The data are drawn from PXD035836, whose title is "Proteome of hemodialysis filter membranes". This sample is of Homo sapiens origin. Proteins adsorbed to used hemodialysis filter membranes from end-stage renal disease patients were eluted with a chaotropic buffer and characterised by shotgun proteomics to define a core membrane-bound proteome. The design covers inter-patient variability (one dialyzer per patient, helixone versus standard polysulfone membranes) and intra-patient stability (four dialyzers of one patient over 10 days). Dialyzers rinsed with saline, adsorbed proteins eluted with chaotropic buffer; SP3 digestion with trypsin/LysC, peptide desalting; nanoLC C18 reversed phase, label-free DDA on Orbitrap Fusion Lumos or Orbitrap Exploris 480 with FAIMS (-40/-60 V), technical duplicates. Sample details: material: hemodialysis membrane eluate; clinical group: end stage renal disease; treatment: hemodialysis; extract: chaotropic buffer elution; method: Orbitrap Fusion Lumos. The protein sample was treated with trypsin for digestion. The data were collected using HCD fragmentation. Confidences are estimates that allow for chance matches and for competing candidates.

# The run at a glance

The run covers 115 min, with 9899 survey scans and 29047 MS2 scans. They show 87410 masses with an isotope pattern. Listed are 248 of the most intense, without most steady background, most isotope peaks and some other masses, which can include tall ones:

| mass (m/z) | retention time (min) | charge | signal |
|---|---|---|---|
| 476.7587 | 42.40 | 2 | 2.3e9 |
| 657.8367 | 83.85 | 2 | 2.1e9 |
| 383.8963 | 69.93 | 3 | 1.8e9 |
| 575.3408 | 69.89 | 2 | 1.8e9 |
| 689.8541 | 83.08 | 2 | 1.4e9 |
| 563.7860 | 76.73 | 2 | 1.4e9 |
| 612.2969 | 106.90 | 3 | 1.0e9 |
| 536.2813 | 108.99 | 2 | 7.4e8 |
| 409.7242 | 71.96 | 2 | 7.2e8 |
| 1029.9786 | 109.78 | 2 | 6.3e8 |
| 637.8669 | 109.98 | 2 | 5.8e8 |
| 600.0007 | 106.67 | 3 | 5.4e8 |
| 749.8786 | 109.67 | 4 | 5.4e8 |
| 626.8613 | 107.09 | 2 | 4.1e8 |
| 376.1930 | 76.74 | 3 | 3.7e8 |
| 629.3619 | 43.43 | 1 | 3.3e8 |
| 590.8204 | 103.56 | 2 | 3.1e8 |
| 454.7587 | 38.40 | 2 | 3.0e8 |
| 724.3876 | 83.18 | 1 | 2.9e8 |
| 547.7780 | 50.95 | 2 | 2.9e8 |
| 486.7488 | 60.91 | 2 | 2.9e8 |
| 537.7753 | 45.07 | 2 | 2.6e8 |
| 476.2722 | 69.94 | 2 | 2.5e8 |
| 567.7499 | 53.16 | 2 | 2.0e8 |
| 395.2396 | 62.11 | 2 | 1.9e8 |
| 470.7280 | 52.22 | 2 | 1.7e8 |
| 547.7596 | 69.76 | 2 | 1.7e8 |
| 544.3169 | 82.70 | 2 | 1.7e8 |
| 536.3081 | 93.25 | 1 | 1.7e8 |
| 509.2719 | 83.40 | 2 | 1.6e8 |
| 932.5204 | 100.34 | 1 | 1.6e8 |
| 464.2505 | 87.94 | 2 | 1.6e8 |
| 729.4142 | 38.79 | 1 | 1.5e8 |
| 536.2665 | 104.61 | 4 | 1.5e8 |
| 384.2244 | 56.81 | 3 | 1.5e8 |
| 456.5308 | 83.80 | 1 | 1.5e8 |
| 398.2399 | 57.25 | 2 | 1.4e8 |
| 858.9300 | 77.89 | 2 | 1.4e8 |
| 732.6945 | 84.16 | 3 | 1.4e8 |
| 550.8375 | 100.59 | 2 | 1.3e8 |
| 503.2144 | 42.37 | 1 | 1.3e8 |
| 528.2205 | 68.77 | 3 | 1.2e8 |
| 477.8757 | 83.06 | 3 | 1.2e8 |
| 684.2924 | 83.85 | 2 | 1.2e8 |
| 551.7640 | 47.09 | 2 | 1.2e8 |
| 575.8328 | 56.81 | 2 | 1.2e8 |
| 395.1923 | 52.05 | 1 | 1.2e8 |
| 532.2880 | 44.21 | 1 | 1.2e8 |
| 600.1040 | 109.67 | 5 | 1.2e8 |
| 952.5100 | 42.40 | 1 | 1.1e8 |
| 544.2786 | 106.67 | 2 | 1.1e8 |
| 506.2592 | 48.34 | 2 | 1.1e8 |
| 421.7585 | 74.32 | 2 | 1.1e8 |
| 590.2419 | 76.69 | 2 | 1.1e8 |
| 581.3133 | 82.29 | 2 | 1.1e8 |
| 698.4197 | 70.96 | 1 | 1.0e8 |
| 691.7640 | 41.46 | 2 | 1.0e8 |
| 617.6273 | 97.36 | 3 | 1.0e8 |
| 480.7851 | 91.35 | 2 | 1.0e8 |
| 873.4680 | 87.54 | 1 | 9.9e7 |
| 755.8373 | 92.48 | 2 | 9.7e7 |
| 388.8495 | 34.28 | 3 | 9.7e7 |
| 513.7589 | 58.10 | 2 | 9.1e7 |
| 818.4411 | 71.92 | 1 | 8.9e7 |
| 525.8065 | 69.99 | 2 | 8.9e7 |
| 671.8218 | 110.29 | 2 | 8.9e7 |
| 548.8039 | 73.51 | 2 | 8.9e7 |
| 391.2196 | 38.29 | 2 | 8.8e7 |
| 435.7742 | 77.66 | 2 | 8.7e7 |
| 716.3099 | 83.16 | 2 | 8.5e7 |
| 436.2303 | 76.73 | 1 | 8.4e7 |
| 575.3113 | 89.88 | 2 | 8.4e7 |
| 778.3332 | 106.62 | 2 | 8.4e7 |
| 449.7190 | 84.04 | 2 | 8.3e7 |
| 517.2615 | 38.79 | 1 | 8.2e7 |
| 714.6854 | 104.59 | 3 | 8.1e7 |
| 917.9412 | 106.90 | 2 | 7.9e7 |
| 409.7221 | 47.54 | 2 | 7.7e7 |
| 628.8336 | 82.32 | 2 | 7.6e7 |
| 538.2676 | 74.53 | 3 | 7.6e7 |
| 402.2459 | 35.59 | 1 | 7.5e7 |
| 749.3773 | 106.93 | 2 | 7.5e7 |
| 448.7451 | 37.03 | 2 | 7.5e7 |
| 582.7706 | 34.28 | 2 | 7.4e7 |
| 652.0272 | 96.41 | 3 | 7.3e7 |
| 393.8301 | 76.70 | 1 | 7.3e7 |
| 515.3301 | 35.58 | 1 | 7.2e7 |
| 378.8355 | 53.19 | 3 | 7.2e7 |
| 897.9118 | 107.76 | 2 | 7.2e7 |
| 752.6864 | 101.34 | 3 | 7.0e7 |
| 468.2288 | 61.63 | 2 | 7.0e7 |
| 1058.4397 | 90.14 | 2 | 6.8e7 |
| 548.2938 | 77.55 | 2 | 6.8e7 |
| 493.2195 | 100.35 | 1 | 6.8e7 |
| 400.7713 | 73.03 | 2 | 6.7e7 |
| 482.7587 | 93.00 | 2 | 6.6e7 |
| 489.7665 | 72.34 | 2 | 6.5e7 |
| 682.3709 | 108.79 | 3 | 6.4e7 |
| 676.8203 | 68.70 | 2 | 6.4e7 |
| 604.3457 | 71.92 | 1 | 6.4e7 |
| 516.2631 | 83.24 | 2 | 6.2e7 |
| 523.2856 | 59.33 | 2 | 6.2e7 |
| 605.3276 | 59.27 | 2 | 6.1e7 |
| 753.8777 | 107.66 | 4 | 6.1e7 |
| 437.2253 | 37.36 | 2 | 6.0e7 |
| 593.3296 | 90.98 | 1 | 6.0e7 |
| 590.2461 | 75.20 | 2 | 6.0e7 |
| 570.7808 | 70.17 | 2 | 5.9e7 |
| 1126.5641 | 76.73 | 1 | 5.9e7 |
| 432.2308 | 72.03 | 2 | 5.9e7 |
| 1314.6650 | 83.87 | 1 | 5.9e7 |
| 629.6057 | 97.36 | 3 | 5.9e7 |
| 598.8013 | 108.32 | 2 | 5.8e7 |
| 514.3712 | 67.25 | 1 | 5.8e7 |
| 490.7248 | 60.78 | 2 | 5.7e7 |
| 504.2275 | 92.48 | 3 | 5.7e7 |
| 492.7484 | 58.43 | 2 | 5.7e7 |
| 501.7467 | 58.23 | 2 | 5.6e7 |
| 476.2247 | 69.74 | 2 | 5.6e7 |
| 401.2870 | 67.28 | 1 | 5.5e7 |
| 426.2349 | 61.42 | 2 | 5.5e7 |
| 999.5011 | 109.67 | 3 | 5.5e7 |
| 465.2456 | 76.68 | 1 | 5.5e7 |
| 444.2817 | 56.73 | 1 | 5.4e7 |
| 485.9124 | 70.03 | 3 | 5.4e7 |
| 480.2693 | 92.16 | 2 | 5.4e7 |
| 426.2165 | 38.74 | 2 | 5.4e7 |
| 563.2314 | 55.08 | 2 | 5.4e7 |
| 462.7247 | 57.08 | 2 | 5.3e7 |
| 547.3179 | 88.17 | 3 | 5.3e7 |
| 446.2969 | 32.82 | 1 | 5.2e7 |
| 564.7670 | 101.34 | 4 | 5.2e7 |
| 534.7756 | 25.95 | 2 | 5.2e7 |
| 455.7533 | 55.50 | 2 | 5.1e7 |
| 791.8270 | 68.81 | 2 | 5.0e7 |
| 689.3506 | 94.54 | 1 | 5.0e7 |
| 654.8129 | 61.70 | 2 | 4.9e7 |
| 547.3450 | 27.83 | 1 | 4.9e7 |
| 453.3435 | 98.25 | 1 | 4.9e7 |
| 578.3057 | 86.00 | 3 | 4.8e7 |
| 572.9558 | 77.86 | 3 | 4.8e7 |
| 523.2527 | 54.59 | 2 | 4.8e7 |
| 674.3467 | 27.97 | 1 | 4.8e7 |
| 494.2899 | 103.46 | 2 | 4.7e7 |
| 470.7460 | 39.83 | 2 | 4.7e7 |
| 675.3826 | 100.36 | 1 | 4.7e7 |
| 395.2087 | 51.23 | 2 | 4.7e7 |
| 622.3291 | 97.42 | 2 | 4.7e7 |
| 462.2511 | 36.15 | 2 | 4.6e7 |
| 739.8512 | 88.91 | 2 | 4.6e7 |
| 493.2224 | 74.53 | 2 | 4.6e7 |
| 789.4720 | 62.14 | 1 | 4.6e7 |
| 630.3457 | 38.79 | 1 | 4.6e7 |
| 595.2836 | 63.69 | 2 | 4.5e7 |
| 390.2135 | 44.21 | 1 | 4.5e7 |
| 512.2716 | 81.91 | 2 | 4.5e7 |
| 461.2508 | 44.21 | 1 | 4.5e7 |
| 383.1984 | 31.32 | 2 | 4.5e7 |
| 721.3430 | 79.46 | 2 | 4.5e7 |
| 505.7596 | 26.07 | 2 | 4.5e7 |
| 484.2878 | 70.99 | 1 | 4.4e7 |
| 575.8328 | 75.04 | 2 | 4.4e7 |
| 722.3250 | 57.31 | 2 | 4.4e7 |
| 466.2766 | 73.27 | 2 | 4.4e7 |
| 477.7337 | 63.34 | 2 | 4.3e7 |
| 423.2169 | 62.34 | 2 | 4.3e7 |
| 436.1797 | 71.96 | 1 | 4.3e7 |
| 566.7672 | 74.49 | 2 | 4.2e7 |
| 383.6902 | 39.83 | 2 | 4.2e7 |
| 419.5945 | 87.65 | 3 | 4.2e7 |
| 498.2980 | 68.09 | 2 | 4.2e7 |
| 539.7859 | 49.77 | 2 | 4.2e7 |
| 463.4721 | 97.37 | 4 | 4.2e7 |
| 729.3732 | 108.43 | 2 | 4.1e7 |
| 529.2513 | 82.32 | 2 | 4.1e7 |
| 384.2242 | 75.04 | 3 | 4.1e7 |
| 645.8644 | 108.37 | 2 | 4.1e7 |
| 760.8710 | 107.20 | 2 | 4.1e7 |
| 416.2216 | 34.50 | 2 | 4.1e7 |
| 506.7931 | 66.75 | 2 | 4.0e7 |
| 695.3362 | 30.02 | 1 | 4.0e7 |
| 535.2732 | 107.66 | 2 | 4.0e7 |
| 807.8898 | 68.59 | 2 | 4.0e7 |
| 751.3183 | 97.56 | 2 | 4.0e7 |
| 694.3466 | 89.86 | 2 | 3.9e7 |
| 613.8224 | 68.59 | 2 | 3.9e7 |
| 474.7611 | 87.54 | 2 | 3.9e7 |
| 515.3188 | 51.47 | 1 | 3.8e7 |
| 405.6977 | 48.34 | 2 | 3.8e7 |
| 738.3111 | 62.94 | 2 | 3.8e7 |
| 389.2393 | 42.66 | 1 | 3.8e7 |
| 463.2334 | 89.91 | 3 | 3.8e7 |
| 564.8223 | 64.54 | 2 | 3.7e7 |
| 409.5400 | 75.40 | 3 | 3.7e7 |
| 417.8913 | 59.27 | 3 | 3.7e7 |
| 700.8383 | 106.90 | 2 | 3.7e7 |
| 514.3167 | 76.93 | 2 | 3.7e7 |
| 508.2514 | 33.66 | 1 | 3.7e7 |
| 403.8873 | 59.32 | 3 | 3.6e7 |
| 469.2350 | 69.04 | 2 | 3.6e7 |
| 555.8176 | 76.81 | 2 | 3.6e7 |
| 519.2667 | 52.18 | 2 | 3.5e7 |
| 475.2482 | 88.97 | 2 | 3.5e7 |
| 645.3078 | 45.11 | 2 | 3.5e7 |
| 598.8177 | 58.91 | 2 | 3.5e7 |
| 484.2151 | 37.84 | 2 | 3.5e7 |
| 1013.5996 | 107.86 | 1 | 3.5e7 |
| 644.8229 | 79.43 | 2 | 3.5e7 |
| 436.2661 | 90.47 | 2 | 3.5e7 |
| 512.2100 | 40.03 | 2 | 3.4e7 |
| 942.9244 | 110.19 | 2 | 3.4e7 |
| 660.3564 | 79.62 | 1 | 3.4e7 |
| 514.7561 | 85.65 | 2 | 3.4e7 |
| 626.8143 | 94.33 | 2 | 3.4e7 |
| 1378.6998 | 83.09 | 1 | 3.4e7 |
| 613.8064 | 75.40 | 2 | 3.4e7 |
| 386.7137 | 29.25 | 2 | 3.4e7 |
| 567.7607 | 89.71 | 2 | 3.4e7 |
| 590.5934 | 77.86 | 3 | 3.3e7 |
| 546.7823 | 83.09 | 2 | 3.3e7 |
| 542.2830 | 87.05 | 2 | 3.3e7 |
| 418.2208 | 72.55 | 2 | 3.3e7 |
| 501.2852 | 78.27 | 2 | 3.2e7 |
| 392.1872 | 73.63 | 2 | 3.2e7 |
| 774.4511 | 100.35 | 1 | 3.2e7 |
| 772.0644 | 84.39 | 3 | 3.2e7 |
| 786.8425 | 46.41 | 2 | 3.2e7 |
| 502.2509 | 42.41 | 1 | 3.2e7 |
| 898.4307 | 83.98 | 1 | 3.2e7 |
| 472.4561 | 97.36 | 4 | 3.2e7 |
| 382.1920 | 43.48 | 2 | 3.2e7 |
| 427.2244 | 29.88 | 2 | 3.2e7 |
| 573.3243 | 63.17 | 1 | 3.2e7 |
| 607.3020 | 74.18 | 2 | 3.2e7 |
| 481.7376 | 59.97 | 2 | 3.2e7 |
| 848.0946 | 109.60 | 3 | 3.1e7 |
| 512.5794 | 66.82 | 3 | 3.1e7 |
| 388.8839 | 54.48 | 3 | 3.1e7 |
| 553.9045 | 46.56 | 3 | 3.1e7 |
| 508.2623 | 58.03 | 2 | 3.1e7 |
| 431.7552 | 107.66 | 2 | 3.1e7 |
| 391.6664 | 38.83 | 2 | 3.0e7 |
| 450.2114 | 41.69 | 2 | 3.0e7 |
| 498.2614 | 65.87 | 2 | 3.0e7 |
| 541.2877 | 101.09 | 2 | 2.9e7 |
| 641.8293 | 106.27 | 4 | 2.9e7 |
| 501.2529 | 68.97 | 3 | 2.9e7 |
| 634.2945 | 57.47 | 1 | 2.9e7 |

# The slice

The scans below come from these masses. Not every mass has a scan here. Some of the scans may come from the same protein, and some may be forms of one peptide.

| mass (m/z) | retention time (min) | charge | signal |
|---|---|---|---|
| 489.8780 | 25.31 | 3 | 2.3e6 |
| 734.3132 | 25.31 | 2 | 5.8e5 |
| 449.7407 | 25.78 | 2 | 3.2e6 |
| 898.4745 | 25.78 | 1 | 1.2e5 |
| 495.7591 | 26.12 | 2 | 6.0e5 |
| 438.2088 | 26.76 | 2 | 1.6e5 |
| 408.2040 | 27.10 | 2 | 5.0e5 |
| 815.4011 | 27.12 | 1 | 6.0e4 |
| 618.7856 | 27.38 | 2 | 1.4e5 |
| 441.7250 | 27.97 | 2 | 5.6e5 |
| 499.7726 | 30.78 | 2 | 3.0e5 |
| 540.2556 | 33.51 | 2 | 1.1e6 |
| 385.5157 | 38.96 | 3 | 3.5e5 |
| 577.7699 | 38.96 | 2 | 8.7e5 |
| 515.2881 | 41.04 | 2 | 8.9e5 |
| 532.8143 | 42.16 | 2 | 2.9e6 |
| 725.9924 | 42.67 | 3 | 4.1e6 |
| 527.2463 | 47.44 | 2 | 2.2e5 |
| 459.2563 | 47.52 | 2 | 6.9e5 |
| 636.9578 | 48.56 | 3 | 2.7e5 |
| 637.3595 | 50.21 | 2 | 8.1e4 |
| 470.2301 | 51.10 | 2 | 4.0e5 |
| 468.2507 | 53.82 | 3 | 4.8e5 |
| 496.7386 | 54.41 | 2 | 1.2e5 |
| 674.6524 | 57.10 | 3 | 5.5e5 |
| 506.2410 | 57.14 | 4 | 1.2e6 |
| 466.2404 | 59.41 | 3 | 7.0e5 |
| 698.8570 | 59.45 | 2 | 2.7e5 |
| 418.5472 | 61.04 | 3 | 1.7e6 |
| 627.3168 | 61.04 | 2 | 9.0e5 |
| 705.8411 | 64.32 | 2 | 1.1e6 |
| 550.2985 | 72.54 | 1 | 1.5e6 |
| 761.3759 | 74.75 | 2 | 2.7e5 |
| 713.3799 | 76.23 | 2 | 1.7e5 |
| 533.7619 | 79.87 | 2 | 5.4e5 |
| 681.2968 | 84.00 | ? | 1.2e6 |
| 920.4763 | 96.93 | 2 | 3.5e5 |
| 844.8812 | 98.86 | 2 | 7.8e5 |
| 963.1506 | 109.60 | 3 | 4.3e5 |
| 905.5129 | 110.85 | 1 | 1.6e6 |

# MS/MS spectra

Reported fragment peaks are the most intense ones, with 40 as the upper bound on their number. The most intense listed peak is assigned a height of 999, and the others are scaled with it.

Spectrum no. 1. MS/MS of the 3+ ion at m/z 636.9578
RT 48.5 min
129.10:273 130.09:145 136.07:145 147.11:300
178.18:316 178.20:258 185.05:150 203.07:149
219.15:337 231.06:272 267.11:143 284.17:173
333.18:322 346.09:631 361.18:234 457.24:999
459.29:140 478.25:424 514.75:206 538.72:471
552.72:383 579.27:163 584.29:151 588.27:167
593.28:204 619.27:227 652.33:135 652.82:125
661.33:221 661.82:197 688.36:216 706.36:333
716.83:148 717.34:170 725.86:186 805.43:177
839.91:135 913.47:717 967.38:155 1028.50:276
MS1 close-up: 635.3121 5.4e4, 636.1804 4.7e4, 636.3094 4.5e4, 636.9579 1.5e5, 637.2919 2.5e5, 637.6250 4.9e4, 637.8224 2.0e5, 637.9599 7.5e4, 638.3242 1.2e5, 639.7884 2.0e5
First choice: DDDLEHQGGHVLDHGHK
ID confidence: 99%
Interpreted peaks: 346.09: b3, 478.25: y4, 552.72: b10^2, 706.36: y6, 147.11: y1, 129.10: y1-18, 231.06: b2, 661.33: y12^2, 688.36: y6-18, 593.28: y5, 725.86: y13^2, 805.43: y7, 284.17: y2, 717.34: y13-17^2, 967.38: b9, 584.29: y11-17^2, 203.07: a2, 130.09: y1-17, 267.11: int(EH), 652.33: y12-18^2, 839.91: y15^2, 652.82: y12-17^2

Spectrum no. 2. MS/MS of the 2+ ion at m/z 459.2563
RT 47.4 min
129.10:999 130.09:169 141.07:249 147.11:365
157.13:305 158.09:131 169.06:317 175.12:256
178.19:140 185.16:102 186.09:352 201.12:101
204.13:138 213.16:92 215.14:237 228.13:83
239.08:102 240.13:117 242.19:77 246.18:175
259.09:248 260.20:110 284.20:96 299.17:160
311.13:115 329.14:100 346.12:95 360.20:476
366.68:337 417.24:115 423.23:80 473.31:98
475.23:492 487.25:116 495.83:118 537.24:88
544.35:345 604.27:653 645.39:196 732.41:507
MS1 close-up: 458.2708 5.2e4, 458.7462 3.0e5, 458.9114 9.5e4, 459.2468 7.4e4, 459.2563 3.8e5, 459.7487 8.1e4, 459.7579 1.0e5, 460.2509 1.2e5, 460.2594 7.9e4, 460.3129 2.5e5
First choice: ANSTANLVK
ID confidence: 99%
Interpreted peaks: 129.10: y1-18, 147.11: y1, 186.09: b2, 544.35: y5, 169.06: b2-17, 645.39: y6, 246.18: y2, 130.09: y1-17, 299.17: int(ANL), 158.09: a2, 473.31: y4

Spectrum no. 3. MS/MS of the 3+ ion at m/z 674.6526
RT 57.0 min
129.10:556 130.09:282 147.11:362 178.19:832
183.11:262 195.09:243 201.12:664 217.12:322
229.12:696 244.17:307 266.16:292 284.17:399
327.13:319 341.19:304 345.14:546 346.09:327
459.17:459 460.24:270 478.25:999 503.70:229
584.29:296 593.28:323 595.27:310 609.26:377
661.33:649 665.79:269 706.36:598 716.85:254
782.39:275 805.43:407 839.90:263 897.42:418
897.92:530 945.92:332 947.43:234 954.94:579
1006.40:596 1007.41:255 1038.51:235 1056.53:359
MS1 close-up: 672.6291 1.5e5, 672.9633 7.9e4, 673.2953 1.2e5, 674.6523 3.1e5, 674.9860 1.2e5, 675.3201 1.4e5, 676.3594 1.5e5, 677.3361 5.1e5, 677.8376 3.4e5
Relative to scan 1, this peptide measures about 113.08 Da heavier. The peaks in common include that scan's y1, y2, y4, y5, y6, y7, y12^2 and y15^2. Shifted by that mass, divided by the ion's charge: that scan's b3 to 459.17 (b4 here), b10^2 to 609.26 (b11^2 here), y13^2 to 782.39 (y14^2 here).
First choice: LDDDLEHQGGHVLDHGHK
ID confidence: 99%
Interpreted peaks: 478.25: y4, 229.12: b2, 201.12: a2, 661.33: y12^2, 706.36: y6, 1006.40: b9-17, 954.94: y17^2, 129.10: y1-18, 897.92: y16^2 M+1, 459.17: b4, 897.42: y16^2, 805.43: y7, 284.17: y2, 609.26: b11^2, 147.11: y1, 1056.53: y10, 945.92: y17-18^2, 346.09: int(DDD), 593.28: y5, 341.19: y3, 584.29: y11-17^2, 266.16: y2-18, 130.09: y1-17, 782.39: y14^2, 460.24: y4-18, 839.90: y15^2, 716.85: y13-18^2, 195.09: int(GH), 1038.51: y10-18, 503.70: b9-17^2

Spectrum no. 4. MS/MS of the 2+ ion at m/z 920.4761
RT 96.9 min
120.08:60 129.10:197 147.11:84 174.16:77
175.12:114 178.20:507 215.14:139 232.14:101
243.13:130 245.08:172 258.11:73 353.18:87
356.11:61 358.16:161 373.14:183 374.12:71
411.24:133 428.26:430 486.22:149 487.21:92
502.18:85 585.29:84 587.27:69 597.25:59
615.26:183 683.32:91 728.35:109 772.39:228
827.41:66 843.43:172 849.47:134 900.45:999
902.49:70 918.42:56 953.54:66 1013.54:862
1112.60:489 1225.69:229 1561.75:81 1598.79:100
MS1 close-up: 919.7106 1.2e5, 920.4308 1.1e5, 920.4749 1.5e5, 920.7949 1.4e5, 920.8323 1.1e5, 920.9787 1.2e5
First choice: IEDEQLVLGASQEPVGR
ID confidence: 99%
Interpreted peaks: 900.45: y9, 1013.54: y10, 1112.60: y11, 428.26: y4, 1225.69: y12, 772.39: y7, 373.14: int(DEQ), 615.26: b5, 245.08: int(ED), 843.43: y8, 358.16: b3, 486.22: int(DEQL), 215.14: a2, 411.24: y4-17, 243.13: b2, 175.12: y1, 728.35: b6, 232.14: y2, 487.21: b4, 502.18: int(EDEQ), 258.11: int(EQ), 587.27: a5, 827.41: b7, 597.25: b5-18

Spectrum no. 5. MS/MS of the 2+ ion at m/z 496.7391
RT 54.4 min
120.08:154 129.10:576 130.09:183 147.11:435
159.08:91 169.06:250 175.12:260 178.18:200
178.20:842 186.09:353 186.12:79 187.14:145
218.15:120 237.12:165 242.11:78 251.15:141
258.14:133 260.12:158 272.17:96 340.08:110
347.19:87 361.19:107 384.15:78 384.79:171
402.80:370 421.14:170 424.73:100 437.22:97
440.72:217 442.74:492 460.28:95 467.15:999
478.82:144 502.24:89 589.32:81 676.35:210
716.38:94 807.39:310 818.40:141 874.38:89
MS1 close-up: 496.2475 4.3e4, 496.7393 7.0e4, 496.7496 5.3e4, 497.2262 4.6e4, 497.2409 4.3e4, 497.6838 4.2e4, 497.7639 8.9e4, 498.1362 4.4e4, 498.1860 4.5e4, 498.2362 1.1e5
First choice: GQMSEIEAK
ID confidence: 99%
Interpreted peaks: 129.10: y1-18, 147.11: y1, 186.09: b2, 807.39: y7, 169.06: b2-17, 676.35: y6, 130.09: y1-17, 218.15: y2, 460.28: y4, 347.19: y3, 589.32: y5

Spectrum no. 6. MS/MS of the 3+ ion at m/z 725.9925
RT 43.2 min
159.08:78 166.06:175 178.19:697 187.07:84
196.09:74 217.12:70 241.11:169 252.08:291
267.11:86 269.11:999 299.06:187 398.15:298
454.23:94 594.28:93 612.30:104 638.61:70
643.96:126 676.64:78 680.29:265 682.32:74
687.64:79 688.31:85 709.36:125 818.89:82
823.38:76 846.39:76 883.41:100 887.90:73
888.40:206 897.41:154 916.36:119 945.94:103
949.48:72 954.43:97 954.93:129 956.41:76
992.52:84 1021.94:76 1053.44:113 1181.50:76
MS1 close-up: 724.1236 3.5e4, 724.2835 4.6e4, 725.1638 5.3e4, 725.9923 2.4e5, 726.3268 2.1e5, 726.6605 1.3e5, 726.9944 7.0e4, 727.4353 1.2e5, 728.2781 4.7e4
First choice: MHEGDEGPGHHHKPGLGEGTP
ID confidence: 60%
Interpreted peaks: 269.11: b2, 398.15: b3, 241.11: a2, 954.93: y19^2 M+1, 709.36: y8-18, 612.30: y7-18, 945.94: y19-17^2, 954.43: y19^2, 454.23: int(PGLGE), 992.52: y10, 1021.94: b20-18^2, 217.12: y2

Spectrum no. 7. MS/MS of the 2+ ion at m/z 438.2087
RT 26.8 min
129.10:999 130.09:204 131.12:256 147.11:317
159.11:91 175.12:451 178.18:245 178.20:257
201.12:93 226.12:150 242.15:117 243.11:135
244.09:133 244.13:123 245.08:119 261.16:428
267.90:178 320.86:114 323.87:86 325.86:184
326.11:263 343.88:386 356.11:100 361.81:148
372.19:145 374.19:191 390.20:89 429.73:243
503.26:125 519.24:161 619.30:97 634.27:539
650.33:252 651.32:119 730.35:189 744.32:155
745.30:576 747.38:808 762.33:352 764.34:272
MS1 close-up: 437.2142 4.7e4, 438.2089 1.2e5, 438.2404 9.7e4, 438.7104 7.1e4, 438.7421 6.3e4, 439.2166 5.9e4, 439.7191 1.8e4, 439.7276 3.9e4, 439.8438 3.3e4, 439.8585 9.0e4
First choice: IQDEENK
ID confidence: 99%
Interpreted peaks: 129.10: y1-18, 745.30: y6-17, 634.27: y5, 261.16: y2, 762.33: y6, 147.11: y1, 130.09: y1-17, 519.24: y4, 744.32: y6-18, 372.19: y3-18, 242.15: b2, 390.20: y3

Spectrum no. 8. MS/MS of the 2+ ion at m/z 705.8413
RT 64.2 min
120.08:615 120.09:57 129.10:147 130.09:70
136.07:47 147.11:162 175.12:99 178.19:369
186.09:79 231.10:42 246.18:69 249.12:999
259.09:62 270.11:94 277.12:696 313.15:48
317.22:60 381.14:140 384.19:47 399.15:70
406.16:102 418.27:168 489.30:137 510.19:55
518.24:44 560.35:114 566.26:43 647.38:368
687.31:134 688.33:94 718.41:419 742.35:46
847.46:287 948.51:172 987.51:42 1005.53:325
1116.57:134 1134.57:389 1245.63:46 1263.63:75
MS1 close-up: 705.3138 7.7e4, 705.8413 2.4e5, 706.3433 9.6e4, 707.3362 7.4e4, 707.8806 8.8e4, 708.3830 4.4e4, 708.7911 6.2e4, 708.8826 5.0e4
First choice: FEEGTEASAATAVK
ID confidence: 99%
Interpreted peaks: 249.12: a2, 277.12: b2, 120.08: F immonium, 718.41: y8, 1134.57: y12, 647.38: y7, 1005.53: y11, 847.46: y9, 948.51: y10, 418.27: y4, 147.11: y1, 129.10: y1-18, 489.30: y5, 1116.57: y12-18, 560.35: y6, 406.16: b3, 1263.63: y13, 130.09: y1-17, 246.18: y2, 259.09: int(EE), 317.22: y3, 987.51: y11-18

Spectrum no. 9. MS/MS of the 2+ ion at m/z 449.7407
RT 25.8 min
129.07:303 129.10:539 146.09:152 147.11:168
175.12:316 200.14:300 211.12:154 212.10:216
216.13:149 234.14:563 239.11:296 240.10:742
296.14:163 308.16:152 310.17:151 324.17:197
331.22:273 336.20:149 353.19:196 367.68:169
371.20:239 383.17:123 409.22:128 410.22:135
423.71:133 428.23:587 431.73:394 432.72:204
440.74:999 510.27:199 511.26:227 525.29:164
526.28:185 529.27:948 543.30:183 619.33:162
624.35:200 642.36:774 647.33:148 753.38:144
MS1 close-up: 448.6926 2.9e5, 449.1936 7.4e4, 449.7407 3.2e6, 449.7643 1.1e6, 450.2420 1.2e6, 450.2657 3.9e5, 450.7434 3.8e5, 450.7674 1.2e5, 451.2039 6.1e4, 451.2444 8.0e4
First choice: QQLTGHSK
ID confidence: 99%
Interpreted peaks: 440.74: prec-18^2, 529.27: y5, 642.36: y6, 240.10: b2-17, 428.23: y4, 234.14: y2, 129.10: y1-18, 239.11: b2-18, 371.20: y3, 511.26: y5-18, 624.35: y6-18, 510.27: b5-18, 324.17: b6-18^2, 367.68: b7-18^2, 147.11: y1, 296.14: int(TGH), 216.13: y2-18, 647.33: b6-18, 753.38: y7-17, 410.22: y4-18, 409.22: int(LTGH), 383.17: int(TGHS)

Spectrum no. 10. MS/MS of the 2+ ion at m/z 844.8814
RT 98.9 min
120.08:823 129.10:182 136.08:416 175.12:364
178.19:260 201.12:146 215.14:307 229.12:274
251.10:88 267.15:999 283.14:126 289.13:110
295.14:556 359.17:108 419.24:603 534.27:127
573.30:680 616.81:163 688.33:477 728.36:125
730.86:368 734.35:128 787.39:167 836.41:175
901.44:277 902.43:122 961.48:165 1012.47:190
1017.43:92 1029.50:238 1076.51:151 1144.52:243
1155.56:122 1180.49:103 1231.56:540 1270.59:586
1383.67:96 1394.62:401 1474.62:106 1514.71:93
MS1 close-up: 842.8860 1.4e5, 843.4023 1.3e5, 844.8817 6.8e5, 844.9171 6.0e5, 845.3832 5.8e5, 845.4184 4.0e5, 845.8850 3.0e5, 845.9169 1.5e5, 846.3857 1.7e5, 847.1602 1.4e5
First choice: FFYSDQNVDSRDPV
ID confidence: 99%
Interpreted peaks: 267.15: a2, 120.08: F immonium, 573.30: y5, 295.14: b2, 1231.56: y11, 688.33: y6, 136.08: Y immonium, 1394.62: y12, 215.14: y2, 901.44: y8, 1144.52: y10, 1029.50: y9, 1012.47: y9-17, 787.39: y7, 359.17: int(DSR), 1474.62: b12, 251.10: int(YS)

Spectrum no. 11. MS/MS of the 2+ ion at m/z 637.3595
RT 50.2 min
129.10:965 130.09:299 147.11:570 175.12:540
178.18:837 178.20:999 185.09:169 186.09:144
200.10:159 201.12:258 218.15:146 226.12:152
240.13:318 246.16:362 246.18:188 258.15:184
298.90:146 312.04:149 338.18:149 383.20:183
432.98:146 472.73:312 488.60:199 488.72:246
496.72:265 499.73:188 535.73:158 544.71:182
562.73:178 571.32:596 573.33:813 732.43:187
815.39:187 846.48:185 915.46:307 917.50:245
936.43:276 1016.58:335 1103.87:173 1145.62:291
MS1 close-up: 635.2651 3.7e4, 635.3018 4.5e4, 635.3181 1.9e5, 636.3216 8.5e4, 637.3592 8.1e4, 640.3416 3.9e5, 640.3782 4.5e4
First choice: KEVANSTANLVK
ID confidence: 99%
Interpreted peaks: 129.10: y1-18, 147.11: y1, 1016.58: y10, 240.13: b2-18, 915.46: b9, 130.09: y1-17, 1145.62: y11, 917.50: y9, 246.18: y2, 732.43: y7, 846.48: y8, 258.15: b2

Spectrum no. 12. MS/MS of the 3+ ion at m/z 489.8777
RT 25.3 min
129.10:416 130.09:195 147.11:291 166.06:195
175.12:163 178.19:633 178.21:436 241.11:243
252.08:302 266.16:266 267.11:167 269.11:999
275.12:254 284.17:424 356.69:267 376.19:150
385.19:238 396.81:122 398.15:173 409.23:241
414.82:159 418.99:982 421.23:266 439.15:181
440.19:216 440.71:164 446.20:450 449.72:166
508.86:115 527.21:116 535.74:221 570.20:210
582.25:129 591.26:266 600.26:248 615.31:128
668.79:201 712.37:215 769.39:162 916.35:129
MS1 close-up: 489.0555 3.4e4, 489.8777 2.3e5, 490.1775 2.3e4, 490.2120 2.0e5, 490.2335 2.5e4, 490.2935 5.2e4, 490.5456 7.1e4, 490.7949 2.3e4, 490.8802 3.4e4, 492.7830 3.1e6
First choice: MHEGDEGPGHHHK
ID confidence: 99%
Interpreted peaks: 269.11: b2, 446.20: y12^3, 284.17: y2, 129.10: y1-18, 147.11: y1, 356.69: y6^2, 266.16: y2-18, 591.26: y11-18^2, 421.23: y3, 275.12: int(HH), 600.26: y11^2, 241.11: a2, 385.19: y7^2, 535.74: y10^2, 712.37: y6, 570.20: b5, 668.79: y12^2, 130.09: y1-17, 439.15: int(HEGD), 398.15: b3, 267.11: int(HE), 449.72: y8^2, 440.71: y8-18^2, 769.39: y7, 615.31: y5

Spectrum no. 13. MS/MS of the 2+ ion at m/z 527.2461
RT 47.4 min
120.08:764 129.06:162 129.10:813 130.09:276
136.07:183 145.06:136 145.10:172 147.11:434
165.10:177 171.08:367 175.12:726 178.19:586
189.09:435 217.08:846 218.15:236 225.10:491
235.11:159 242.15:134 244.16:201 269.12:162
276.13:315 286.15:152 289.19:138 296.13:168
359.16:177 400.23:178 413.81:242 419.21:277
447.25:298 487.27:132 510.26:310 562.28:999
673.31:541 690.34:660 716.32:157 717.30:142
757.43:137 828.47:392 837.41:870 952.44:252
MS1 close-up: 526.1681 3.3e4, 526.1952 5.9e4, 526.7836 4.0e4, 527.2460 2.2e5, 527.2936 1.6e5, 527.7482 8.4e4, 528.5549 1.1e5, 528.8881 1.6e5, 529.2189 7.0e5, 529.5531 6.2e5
First choice: TDFQDSAAAK
ID confidence: 99%
Interpreted peaks: 562.28: y6, 837.41: y8, 217.08: b2, 129.10: y1-18, 120.08: F immonium, 690.34: y7, 673.31: y7-17, 189.09: a2, 147.11: y1, 276.13: int(FQ), 447.25: y5, 419.21: y8^2, 130.09: y1-17, 952.44: y9, 218.15: y2, 289.19: y3

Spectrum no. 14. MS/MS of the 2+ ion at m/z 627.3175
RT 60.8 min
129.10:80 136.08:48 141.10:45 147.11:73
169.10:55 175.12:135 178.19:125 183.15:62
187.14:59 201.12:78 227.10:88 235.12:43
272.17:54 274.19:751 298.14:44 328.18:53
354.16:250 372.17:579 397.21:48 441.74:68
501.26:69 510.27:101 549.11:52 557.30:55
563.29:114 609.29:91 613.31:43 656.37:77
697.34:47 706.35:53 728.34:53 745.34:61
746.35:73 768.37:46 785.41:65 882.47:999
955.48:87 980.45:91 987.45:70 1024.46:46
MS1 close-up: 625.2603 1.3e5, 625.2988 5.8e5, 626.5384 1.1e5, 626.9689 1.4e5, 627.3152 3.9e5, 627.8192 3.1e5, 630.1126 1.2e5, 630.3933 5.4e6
First choice: AYHPEVAPDVR
ID confidence: 99%
Interpreted peaks: 882.47: y8, 274.19: y2, 372.17: b3, 354.16: b3-18, 175.12: y1, 510.27: y9^2, 609.29: int(PEVAPD), 980.45: b9, 227.10: int(PE), 656.37: y6, 501.26: y9-18^2, 441.74: y8^2, 785.41: y7, 169.10: int(AP), 557.30: y5, 136.08: Y immonium, 397.21: int(PEVA), 697.34: b6, 768.37: b7, 141.10: int(AP-28), 235.12: int(HP)

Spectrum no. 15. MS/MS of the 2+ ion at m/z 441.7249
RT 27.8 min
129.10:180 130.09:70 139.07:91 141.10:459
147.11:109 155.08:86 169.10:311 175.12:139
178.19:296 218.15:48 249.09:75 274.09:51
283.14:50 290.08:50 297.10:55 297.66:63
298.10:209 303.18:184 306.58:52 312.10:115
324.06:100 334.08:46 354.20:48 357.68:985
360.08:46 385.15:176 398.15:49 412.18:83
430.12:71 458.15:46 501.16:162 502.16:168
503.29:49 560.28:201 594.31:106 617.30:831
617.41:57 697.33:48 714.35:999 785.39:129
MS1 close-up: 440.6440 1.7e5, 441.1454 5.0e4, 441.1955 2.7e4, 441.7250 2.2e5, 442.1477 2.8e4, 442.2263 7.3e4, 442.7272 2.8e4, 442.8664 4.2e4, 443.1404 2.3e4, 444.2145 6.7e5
First choice: PAPGGAEQR
ID confidence: 99%
Interpreted peaks: 714.35: y7, 357.68: y7^2, 617.30: y6, 141.10: a2, 169.10: b2, 560.28: y5, 303.18: y2, 175.12: y1, 785.39: y8, 155.08: int(PG), 412.18: int(PGGAE), 283.14: int(APGG), 697.33: y7-17

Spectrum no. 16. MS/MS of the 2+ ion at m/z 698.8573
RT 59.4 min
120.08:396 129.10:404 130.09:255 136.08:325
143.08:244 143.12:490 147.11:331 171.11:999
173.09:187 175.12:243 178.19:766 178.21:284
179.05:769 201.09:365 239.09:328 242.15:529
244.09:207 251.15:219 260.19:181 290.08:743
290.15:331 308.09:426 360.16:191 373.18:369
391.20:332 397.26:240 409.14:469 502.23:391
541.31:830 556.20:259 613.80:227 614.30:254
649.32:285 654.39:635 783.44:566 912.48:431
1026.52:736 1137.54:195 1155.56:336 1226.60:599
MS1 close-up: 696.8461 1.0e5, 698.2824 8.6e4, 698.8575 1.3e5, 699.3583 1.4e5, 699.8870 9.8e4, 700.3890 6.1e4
First choice: VAAENEEIGSHIK
ID confidence: 99%
Interpreted peaks: 171.11: b2, 541.31: y5, 1026.52: y9, 654.39: y6, 1226.60: y11, 783.44: y7, 242.15: b3, 143.12: a2, 912.48: y8, 129.10: y1-18, 201.09: int(AE), 1155.56: y10, 147.11: y1, 649.32: y12^2, 130.09: y1-17, 614.30: y11^2 M+1, 143.08: int(AA), 397.26: y3, 613.80: y11^2, 251.15: int(HI), 244.09: int(EN), 1137.54: y10-18, 173.09: int(AE-28), 260.19: y2

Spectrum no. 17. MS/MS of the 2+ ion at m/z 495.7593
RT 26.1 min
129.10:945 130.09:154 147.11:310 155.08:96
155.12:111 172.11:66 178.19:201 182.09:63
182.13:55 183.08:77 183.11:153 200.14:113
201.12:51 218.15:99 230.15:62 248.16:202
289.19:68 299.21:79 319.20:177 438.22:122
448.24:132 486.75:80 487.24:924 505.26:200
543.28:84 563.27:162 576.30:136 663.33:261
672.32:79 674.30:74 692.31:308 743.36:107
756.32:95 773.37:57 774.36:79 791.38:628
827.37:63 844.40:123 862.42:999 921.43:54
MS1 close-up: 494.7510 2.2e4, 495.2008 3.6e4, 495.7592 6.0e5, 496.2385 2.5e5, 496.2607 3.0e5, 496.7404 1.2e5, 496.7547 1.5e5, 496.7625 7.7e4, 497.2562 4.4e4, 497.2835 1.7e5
First choice: KAVEDEATK
ID confidence: 99%
Interpreted peaks: 862.42: y8, 129.10: y1-18, 791.38: y7, 147.11: y1, 692.31: y6, 248.16: y2, 319.20: y3, 563.27: y5, 130.09: y1-17, 183.11: b2-17, 448.24: y4, 844.40: b8, 200.14: b2, 743.36: b7, 543.28: b5, 486.75: prec-18^2, 299.21: b3, 672.32: b6, 674.30: y6-18, 827.37: b8-17, 230.15: y2-18, 773.37: y7-18, 182.13: b2-18

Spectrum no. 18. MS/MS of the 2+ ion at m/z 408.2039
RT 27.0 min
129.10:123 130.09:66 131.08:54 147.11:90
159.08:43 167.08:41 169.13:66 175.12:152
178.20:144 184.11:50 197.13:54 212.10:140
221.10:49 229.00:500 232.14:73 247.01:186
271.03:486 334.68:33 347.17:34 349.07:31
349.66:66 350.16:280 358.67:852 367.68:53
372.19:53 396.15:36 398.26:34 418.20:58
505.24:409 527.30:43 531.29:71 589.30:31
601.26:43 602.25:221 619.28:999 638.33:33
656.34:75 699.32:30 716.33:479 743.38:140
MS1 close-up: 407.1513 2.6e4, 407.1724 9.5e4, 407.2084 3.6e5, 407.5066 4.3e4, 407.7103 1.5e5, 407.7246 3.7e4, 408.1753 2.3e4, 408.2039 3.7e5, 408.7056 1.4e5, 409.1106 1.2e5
First choice: VPNSNER
ID confidence: 99%
Interpreted peaks: 619.28: y5, 358.67: y6^2, 716.33: y6, 505.24: y4, 350.16: y6-17^2, 602.25: y5-17, 175.12: y1, 212.10: int(PN), 349.66: y6-18^2, 169.13: a2, 418.20: y3, 197.13: b2, 184.11: int(PN-28)

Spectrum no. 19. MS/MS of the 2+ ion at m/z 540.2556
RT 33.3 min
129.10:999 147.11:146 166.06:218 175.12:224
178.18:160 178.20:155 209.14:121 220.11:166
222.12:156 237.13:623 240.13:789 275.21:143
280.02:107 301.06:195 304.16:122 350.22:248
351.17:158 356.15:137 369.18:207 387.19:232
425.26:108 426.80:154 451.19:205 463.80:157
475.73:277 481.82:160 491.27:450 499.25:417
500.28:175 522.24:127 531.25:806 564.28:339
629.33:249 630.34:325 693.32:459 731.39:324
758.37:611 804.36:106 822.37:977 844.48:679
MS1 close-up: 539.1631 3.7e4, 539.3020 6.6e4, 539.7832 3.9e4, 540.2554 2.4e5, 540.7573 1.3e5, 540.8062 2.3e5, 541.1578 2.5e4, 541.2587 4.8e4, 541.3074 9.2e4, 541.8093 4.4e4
First choice: EKEELM[Oxidation]ER
ID confidence: 99%
Interpreted peaks: 822.37: y6, 531.25: prec-18^2, 240.13: b2-18, 758.37: y6-64, 693.32: y5, 564.28: y4, 475.73: y7^2, 629.33: b5, 387.19: b3, 175.12: y1, 369.18: b3-18, 451.19: y3, 500.28: y4-64, 304.16: y2, 804.36: y6-18

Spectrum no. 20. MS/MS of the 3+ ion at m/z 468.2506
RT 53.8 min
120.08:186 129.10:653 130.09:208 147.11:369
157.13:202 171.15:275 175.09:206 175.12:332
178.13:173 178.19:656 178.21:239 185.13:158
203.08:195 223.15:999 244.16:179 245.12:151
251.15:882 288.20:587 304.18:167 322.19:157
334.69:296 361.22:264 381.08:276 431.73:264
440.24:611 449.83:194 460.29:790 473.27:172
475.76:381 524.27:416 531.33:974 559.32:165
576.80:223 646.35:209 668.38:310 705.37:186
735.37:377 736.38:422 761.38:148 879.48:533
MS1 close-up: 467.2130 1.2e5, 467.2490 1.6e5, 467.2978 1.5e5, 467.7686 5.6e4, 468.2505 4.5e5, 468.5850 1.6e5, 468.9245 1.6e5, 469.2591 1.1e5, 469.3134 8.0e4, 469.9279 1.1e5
First choice: HLAMAPNHAVVSR
ID confidence: 99%
Interpreted peaks: 223.15: a2, 531.33: y5, 251.15: b2, 460.29: y4, 440.24: y8^2, 879.48: y8, 524.27: b5, 475.76: y9^2, 735.37: b7, 175.12: y1, 668.38: y6, 334.69: y6^2, 431.73: y8-17^2, 361.22: y3, 576.80: y11^2, 175.09: int(AM-28), 157.13: int(LA-28), 203.08: int(AM), 304.18: b3-18, 185.13: int(LA), 322.19: b3, 245.12: y2-17

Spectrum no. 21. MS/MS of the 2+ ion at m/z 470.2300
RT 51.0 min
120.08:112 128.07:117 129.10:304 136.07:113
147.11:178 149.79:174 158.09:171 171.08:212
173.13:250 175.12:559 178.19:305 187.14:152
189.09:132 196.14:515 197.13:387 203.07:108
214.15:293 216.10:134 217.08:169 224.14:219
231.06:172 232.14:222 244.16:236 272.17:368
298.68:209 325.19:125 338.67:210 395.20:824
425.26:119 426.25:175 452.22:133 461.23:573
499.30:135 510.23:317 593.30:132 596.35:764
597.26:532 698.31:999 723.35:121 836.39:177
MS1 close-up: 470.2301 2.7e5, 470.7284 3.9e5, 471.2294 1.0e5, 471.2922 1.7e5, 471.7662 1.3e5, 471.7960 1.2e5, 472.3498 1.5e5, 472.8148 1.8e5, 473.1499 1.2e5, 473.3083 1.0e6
First choice: QLTSDYGR
ID confidence: 99%
Interpreted peaks: 698.31: y6, 395.20: y3, 461.23: prec-18^2, 175.12: y1, 597.26: y5, 510.23: y4, 214.15: a2, 232.14: y2, 224.14: b2-18, 171.08: int(TS-18), 158.09: y1-17, 189.09: int(TS), 325.19: b3-18, 136.07: Y immonium, 203.07: int(SD)

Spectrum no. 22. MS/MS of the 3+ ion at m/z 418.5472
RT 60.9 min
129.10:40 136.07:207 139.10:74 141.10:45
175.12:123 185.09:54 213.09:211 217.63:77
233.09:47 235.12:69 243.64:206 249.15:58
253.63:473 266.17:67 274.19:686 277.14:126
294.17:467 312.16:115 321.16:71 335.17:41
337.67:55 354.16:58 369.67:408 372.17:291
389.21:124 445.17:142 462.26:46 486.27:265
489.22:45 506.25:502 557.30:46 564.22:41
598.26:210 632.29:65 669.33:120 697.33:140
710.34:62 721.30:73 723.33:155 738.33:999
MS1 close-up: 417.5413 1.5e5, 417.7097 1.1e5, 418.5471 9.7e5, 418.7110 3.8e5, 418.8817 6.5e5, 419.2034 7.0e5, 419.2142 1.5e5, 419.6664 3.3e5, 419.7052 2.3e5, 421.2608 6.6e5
The same neutral mass as scan 14, in a different charge state and at about the same time. Recurring here: scan 14's b3, b6, y1, y2 and y5.
First choice: AYHPEVAPDVR
ID confidence: 99%
Interpreted peaks: 274.19: y2, 372.17: b3, 486.27: y4, 598.26: b5, 136.07: Y immonium, 243.64: y4^2, 697.33: b6, 389.21: y3, 175.12: y1, 312.16: int(PDV), 354.16: b3-18, 557.30: y5

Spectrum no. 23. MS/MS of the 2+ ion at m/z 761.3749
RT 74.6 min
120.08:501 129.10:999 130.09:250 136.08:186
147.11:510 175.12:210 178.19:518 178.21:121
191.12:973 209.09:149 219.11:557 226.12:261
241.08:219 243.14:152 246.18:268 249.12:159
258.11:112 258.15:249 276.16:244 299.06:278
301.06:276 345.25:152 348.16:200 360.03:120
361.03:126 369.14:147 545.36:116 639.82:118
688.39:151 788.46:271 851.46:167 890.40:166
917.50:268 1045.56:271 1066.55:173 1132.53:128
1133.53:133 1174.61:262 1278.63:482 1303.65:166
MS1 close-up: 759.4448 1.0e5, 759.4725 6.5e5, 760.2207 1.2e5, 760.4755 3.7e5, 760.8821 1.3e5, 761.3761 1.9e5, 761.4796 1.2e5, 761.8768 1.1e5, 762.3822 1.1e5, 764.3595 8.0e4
First choice: AFEEQENETVVVK
ID confidence: 99%
Interpreted peaks: 129.10: y1-18, 191.12: a2, 219.11: b2, 147.11: y1, 120.08: F immonium, 788.46: y7, 1045.56: y9, 246.18: y2, 917.50: y8, 1174.61: y10, 130.09: y1-17, 348.16: b3, 1303.65: y11, 345.25: y3, 545.36: y5, 258.11: int(EQ)

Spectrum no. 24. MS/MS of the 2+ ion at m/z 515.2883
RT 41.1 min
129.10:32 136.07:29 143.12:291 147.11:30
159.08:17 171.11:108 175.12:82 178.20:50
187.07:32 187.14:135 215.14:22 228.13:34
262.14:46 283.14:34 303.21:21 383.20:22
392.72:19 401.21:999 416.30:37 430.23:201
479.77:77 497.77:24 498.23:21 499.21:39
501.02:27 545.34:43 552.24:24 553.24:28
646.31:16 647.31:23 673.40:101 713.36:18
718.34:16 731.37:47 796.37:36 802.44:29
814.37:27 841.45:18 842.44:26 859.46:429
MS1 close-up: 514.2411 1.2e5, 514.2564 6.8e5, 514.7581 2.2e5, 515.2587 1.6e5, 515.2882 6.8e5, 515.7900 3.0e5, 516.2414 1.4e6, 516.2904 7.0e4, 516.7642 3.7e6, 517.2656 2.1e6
First choice: AVGEQELRK
ID confidence: 99%
Interpreted peaks: 859.46: y7, 143.12: a2, 430.23: y7^2, 171.11: b2, 673.40: y5, 479.77: y8^2, 545.34: y4, 416.30: y3, 228.13: b3, 187.07: int(GE), 129.10: y1-18, 147.11: y1, 802.44: y6, 842.44: y7-17, 303.21: y2, 392.72: y6-18^2, 841.45: y7-18, 159.08: int(GE-28)

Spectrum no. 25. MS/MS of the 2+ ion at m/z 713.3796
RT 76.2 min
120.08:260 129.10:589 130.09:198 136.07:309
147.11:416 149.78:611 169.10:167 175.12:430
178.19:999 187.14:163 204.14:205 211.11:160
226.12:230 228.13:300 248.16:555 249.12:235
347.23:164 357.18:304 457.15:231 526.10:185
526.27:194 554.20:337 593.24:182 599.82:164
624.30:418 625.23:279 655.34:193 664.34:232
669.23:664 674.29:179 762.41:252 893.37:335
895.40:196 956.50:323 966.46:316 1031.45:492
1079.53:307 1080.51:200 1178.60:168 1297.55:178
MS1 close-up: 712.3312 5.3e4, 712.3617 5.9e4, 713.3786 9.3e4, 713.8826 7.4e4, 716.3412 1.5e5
First choice: VQELGHGCAALVTK
ID confidence: 99%
Interpreted peaks: 129.10: y1-18, 248.16: y2, 147.11: y1, 956.50: y10, 966.46: b10, 1079.53: b11, 357.18: b3, 228.13: b2, 762.41: y8, 664.34: b6, 130.09: y1-17, 895.40: b9, 655.34: y13-17^2, 1178.60: b12, 347.23: y3, 599.82: y12^2, 211.11: b2-17

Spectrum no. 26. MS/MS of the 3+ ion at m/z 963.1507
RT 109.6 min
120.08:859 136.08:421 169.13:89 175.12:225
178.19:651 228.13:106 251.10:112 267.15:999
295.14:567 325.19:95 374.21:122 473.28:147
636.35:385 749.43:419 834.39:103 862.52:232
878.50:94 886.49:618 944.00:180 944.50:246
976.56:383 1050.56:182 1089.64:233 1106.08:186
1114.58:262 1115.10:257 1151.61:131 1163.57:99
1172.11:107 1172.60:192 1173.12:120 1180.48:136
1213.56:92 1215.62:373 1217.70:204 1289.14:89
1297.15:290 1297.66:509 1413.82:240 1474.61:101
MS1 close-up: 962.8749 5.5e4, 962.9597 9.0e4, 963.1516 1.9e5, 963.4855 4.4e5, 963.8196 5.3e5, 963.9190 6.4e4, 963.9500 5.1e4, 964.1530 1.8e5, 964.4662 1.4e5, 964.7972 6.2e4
Compared with scan 10, this peptide measures about 1198.68 Da heavier. Shared peaks include that scan's b2 and b12. Moved by the same mass: scan 10's y2 to 1413.82 (y12 here).
First choice: FFYSDQNVDSRDPVQLNLLYVQAR
ID confidence: 99%
Interpreted peaks: 267.15: a2, 120.08: F immonium, 886.49: y15^2, 295.14: b2, 1297.66: y22^2 M+1, 136.08: Y immonium, 749.43: y6, 636.35: y5, 976.56: y8, 1215.62: y21^2, 1297.15: y22^2, 1114.58: y19^2, 944.50: y16^2 M+1, 1413.82: y12, 1089.64: y9, 862.52: y7, 175.12: y1, 1217.70: y10, 1106.08: y19-17^2, 1050.56: y18^2, 944.00: y16^2, 473.28: y4, 374.21: y3, 251.10: int(YS), 1172.11: y20^2, 228.13: int(VQ), 1474.61: b12, 325.19: int(PVQ)

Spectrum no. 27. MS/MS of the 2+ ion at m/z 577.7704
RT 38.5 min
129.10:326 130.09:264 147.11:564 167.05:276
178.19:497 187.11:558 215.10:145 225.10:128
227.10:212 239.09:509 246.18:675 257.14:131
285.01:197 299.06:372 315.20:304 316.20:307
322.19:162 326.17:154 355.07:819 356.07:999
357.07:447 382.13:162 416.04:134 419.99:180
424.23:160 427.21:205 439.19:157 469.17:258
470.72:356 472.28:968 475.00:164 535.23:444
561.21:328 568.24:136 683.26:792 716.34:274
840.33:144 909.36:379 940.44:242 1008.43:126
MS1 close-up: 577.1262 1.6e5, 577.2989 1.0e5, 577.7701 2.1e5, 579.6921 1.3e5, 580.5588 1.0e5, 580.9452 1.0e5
First choice: DVSHEDPEVK
ID confidence: 99%
Interpreted peaks: 472.28: y4, 683.26: b6, 246.18: y2, 147.11: y1, 187.11: a2, 909.36: b8, 470.72: y8^2, 129.10: y1-18, 716.34: y6, 130.09: y1-17, 469.17: int(SHED), 940.44: y8, 227.10: int(PE), 427.21: y7^2, 382.13: int(HED), 439.19: b4, 326.17: int(PEV), 215.10: b2, 568.24: b5, 225.10: int(SH), 1008.43: b9

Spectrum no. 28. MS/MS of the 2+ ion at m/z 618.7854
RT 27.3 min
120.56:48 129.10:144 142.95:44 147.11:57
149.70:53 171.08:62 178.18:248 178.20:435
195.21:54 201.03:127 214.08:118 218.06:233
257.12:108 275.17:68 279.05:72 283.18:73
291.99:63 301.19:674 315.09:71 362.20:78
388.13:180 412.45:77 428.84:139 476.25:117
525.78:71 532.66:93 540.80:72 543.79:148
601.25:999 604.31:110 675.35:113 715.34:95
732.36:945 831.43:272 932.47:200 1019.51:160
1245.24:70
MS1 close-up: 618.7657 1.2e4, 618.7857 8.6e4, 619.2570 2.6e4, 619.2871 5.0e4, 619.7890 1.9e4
First choice: GC[Carbamidomethyl]STVGAQNSQK
ID confidence: 99%
Interpreted peaks: 732.36: y7, 831.43: y8, 218.06: b2, 932.47: y9, 388.13: b4-18, 1019.51: y10, 129.10: y1-18, 476.25: y4, 675.35: y6, 604.31: y5, 257.12: int(GAQ), 715.34: y7-17, 362.20: y3, 275.17: y2, 147.11: y1

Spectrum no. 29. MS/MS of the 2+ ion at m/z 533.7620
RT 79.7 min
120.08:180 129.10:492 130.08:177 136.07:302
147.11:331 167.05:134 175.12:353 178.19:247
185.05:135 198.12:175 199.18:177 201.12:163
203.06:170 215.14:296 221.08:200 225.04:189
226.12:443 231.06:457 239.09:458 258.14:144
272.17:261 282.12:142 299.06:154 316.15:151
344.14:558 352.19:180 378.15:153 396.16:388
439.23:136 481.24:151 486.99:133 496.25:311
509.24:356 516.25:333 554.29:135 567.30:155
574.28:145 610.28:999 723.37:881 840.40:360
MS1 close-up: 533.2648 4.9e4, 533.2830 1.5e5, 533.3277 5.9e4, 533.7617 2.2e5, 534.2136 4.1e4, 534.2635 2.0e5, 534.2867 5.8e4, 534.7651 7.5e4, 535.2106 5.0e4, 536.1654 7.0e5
First choice: DDILNGSHPV
ID confidence: 99%
Interpreted peaks: 610.28: y6, 723.37: y7, 344.14: b3, 231.06: b2, 396.16: int(NGSH), 496.25: y5, 215.14: y2, 352.19: y3, 203.06: a2, 316.15: a3, 282.12: int(GSH), 439.23: y4

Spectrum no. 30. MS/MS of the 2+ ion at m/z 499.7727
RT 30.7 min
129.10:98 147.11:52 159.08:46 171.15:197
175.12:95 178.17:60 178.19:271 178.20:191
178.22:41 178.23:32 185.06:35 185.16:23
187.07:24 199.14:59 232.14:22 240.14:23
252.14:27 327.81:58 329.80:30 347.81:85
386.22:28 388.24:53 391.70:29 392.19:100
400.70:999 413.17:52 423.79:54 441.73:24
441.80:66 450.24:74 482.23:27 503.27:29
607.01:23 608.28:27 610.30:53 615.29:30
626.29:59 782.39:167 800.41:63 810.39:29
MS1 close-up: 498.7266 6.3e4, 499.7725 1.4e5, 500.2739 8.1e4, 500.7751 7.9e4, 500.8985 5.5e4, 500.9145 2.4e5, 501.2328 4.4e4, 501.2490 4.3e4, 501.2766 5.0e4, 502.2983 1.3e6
First choice: VVPAEDGRR
ID confidence: 90%
Interpreted peaks: 400.70: y7^2, 171.15: a2, 782.39: y7-18, 392.19: y7-17^2, 175.12: y1, 450.24: y8^2, 800.41: y7, 199.14: b2, 626.29: int(PAEDGR), 388.24: y3, 413.17: int(PAED), 615.29: y5-17, 503.27: y4, 391.70: y7-18^2, 252.14: y4^2, 441.73: y8-17^2

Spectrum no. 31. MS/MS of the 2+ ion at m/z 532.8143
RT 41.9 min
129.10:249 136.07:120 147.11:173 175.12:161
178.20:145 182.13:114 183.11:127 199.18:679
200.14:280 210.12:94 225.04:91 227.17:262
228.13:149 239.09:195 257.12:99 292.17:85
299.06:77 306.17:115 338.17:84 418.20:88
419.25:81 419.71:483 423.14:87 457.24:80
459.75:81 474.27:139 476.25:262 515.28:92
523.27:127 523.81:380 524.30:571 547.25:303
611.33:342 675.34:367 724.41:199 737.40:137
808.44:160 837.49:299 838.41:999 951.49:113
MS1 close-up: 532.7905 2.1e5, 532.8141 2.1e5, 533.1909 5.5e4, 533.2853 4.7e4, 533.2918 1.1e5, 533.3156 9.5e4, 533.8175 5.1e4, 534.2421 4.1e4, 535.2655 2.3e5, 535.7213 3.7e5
First choice: QVLLHQQAK
ID confidence: 99%
Interpreted peaks: 524.30: prec-17^2, 523.81: prec-18^2, 611.33: y5, 837.49: y7, 200.14: a2, 129.10: y1-18, 724.41: y6, 147.11: y1, 228.13: b2, 474.27: y4, 306.17: y5^2, 210.12: b2-18, 419.25: y7^2, 457.24: y4-17

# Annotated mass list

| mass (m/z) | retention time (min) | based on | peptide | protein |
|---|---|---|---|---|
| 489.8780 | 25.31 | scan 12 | MHEGDEGPGHHHK | S100A9 |
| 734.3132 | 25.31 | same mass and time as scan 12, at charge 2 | MHEGDEGPGHHHK | S100A9 |
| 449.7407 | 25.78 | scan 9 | QQLTGHSK | TLN1 |
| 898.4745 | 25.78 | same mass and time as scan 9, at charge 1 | QQLTGHSK | TLN1 |
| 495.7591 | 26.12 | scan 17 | KAVEDEATK | TLN1 |
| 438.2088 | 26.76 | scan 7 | IQDEENK | ERO1A |
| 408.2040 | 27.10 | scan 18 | VPNSNER | LTF |
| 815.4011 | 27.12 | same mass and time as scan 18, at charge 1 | VPNSNER | LTF |
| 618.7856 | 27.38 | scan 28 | GC[Carbamidomethyl]STVGAQNSQK | CD177 |
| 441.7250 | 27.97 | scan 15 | PAPGGAEQR | ENDOD1 |
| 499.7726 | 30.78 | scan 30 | VVPAEDGRR | RAB3D |
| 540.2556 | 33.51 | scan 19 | EKEELM[Oxidation]ER | MSN (or a close relative) |
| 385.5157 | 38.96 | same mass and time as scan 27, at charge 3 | DVSHEDPEVK | Immunoglobulin gamma-1 heavy chain (P0DOX5) (or a close relative) |
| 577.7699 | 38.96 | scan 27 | DVSHEDPEVK | Immunoglobulin gamma-1 heavy chain (P0DOX5) (or a close relative) |
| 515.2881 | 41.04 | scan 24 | AVGEQELRK | LTF |
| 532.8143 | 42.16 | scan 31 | QVLLHQQAK | LTF |
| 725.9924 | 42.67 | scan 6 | MHEGDEGPGHHHKPGLGEGTP (uncertain) | S100A9, if the peptide is right |
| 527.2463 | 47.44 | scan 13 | TDFQDSAAAK | SERPINA3 |
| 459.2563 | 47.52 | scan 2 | ANSTANLVK | TLN1 (or a close relative) |
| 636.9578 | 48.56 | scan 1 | DDDLEHQGGHVLDHGHK | KNG1 |
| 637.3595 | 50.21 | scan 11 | KEVANSTANLVK | TLN1 (or a close relative) |
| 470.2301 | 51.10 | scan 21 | QLTSDYGR | TLN1 |
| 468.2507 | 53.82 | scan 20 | HLAMAPNHAVVSR | LTF |
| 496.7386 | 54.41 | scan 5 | GQMSEIEAK | TLN1 |
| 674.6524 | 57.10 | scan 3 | LDDDLEHQGGHVLDHGHK | KNG1 |
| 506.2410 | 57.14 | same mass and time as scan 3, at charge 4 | LDDDLEHQGGHVLDHGHK | KNG1 |
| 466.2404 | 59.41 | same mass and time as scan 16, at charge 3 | VAAENEEIGSHIK | TLN1 |
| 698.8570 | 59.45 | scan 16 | VAAENEEIGSHIK | TLN1 |
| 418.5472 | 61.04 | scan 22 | AYHPEVAPDVR | TLN1 |
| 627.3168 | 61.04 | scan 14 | AYHPEVAPDVR | TLN1 |
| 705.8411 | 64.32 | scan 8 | FEEGTEASAATAVK | SERPINA3 |
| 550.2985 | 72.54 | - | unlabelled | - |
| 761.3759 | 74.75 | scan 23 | AFEEQENETVVVK | TLN1 |
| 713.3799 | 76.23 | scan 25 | VQELGHGCAALVTK | TLN1 |
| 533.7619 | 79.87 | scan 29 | DDILNGSHPV | TLN1 (or a close relative) |
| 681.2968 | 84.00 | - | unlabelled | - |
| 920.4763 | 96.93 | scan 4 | IEDEQLVLGASQEPVGR | TWF2 |
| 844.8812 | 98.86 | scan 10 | FFYSDQNVDSRDPV | TLN1 (or a close relative) |
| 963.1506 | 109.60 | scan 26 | FFYSDQNVDSRDPVQLNLLYVQAR | TLN1 (or a close relative) |
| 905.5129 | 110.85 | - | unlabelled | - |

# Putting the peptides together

- Scans 1 and 3: 2 peptides of Kininogen-1 (KNG1, P01042). These scans cover residues 479-496 of its 644 residues.
- Scans 2, 5, 9, 10, 11, 14, 16, 17, 21, 22, 23, 25, 26 and 29: 13 peptides of Talin-1 (TLN1, Q9Y490). These scans cover residues 197-230, 287-295, 1530-1541, 1888-1895, 1905-1917, 1920-1933, 2133-2141, 2223-2233, 2267-2274 and 2479-2491 of its 2541 residues. 5 of the peptides could also come from a close relative.
- Scans 8 and 13: 2 peptides of Alpha-1-antichymotrypsin (SERPINA3, P01011). These scans cover residues 168-177 and 366-379 of its 423 residues.
- Scans 18, 20, 24 and 31: 4 peptides of Lactotransferrin (LTF, P02788). These scans cover residues 368-376, 537-543, 609-621 and 630-638 of its 710 residues.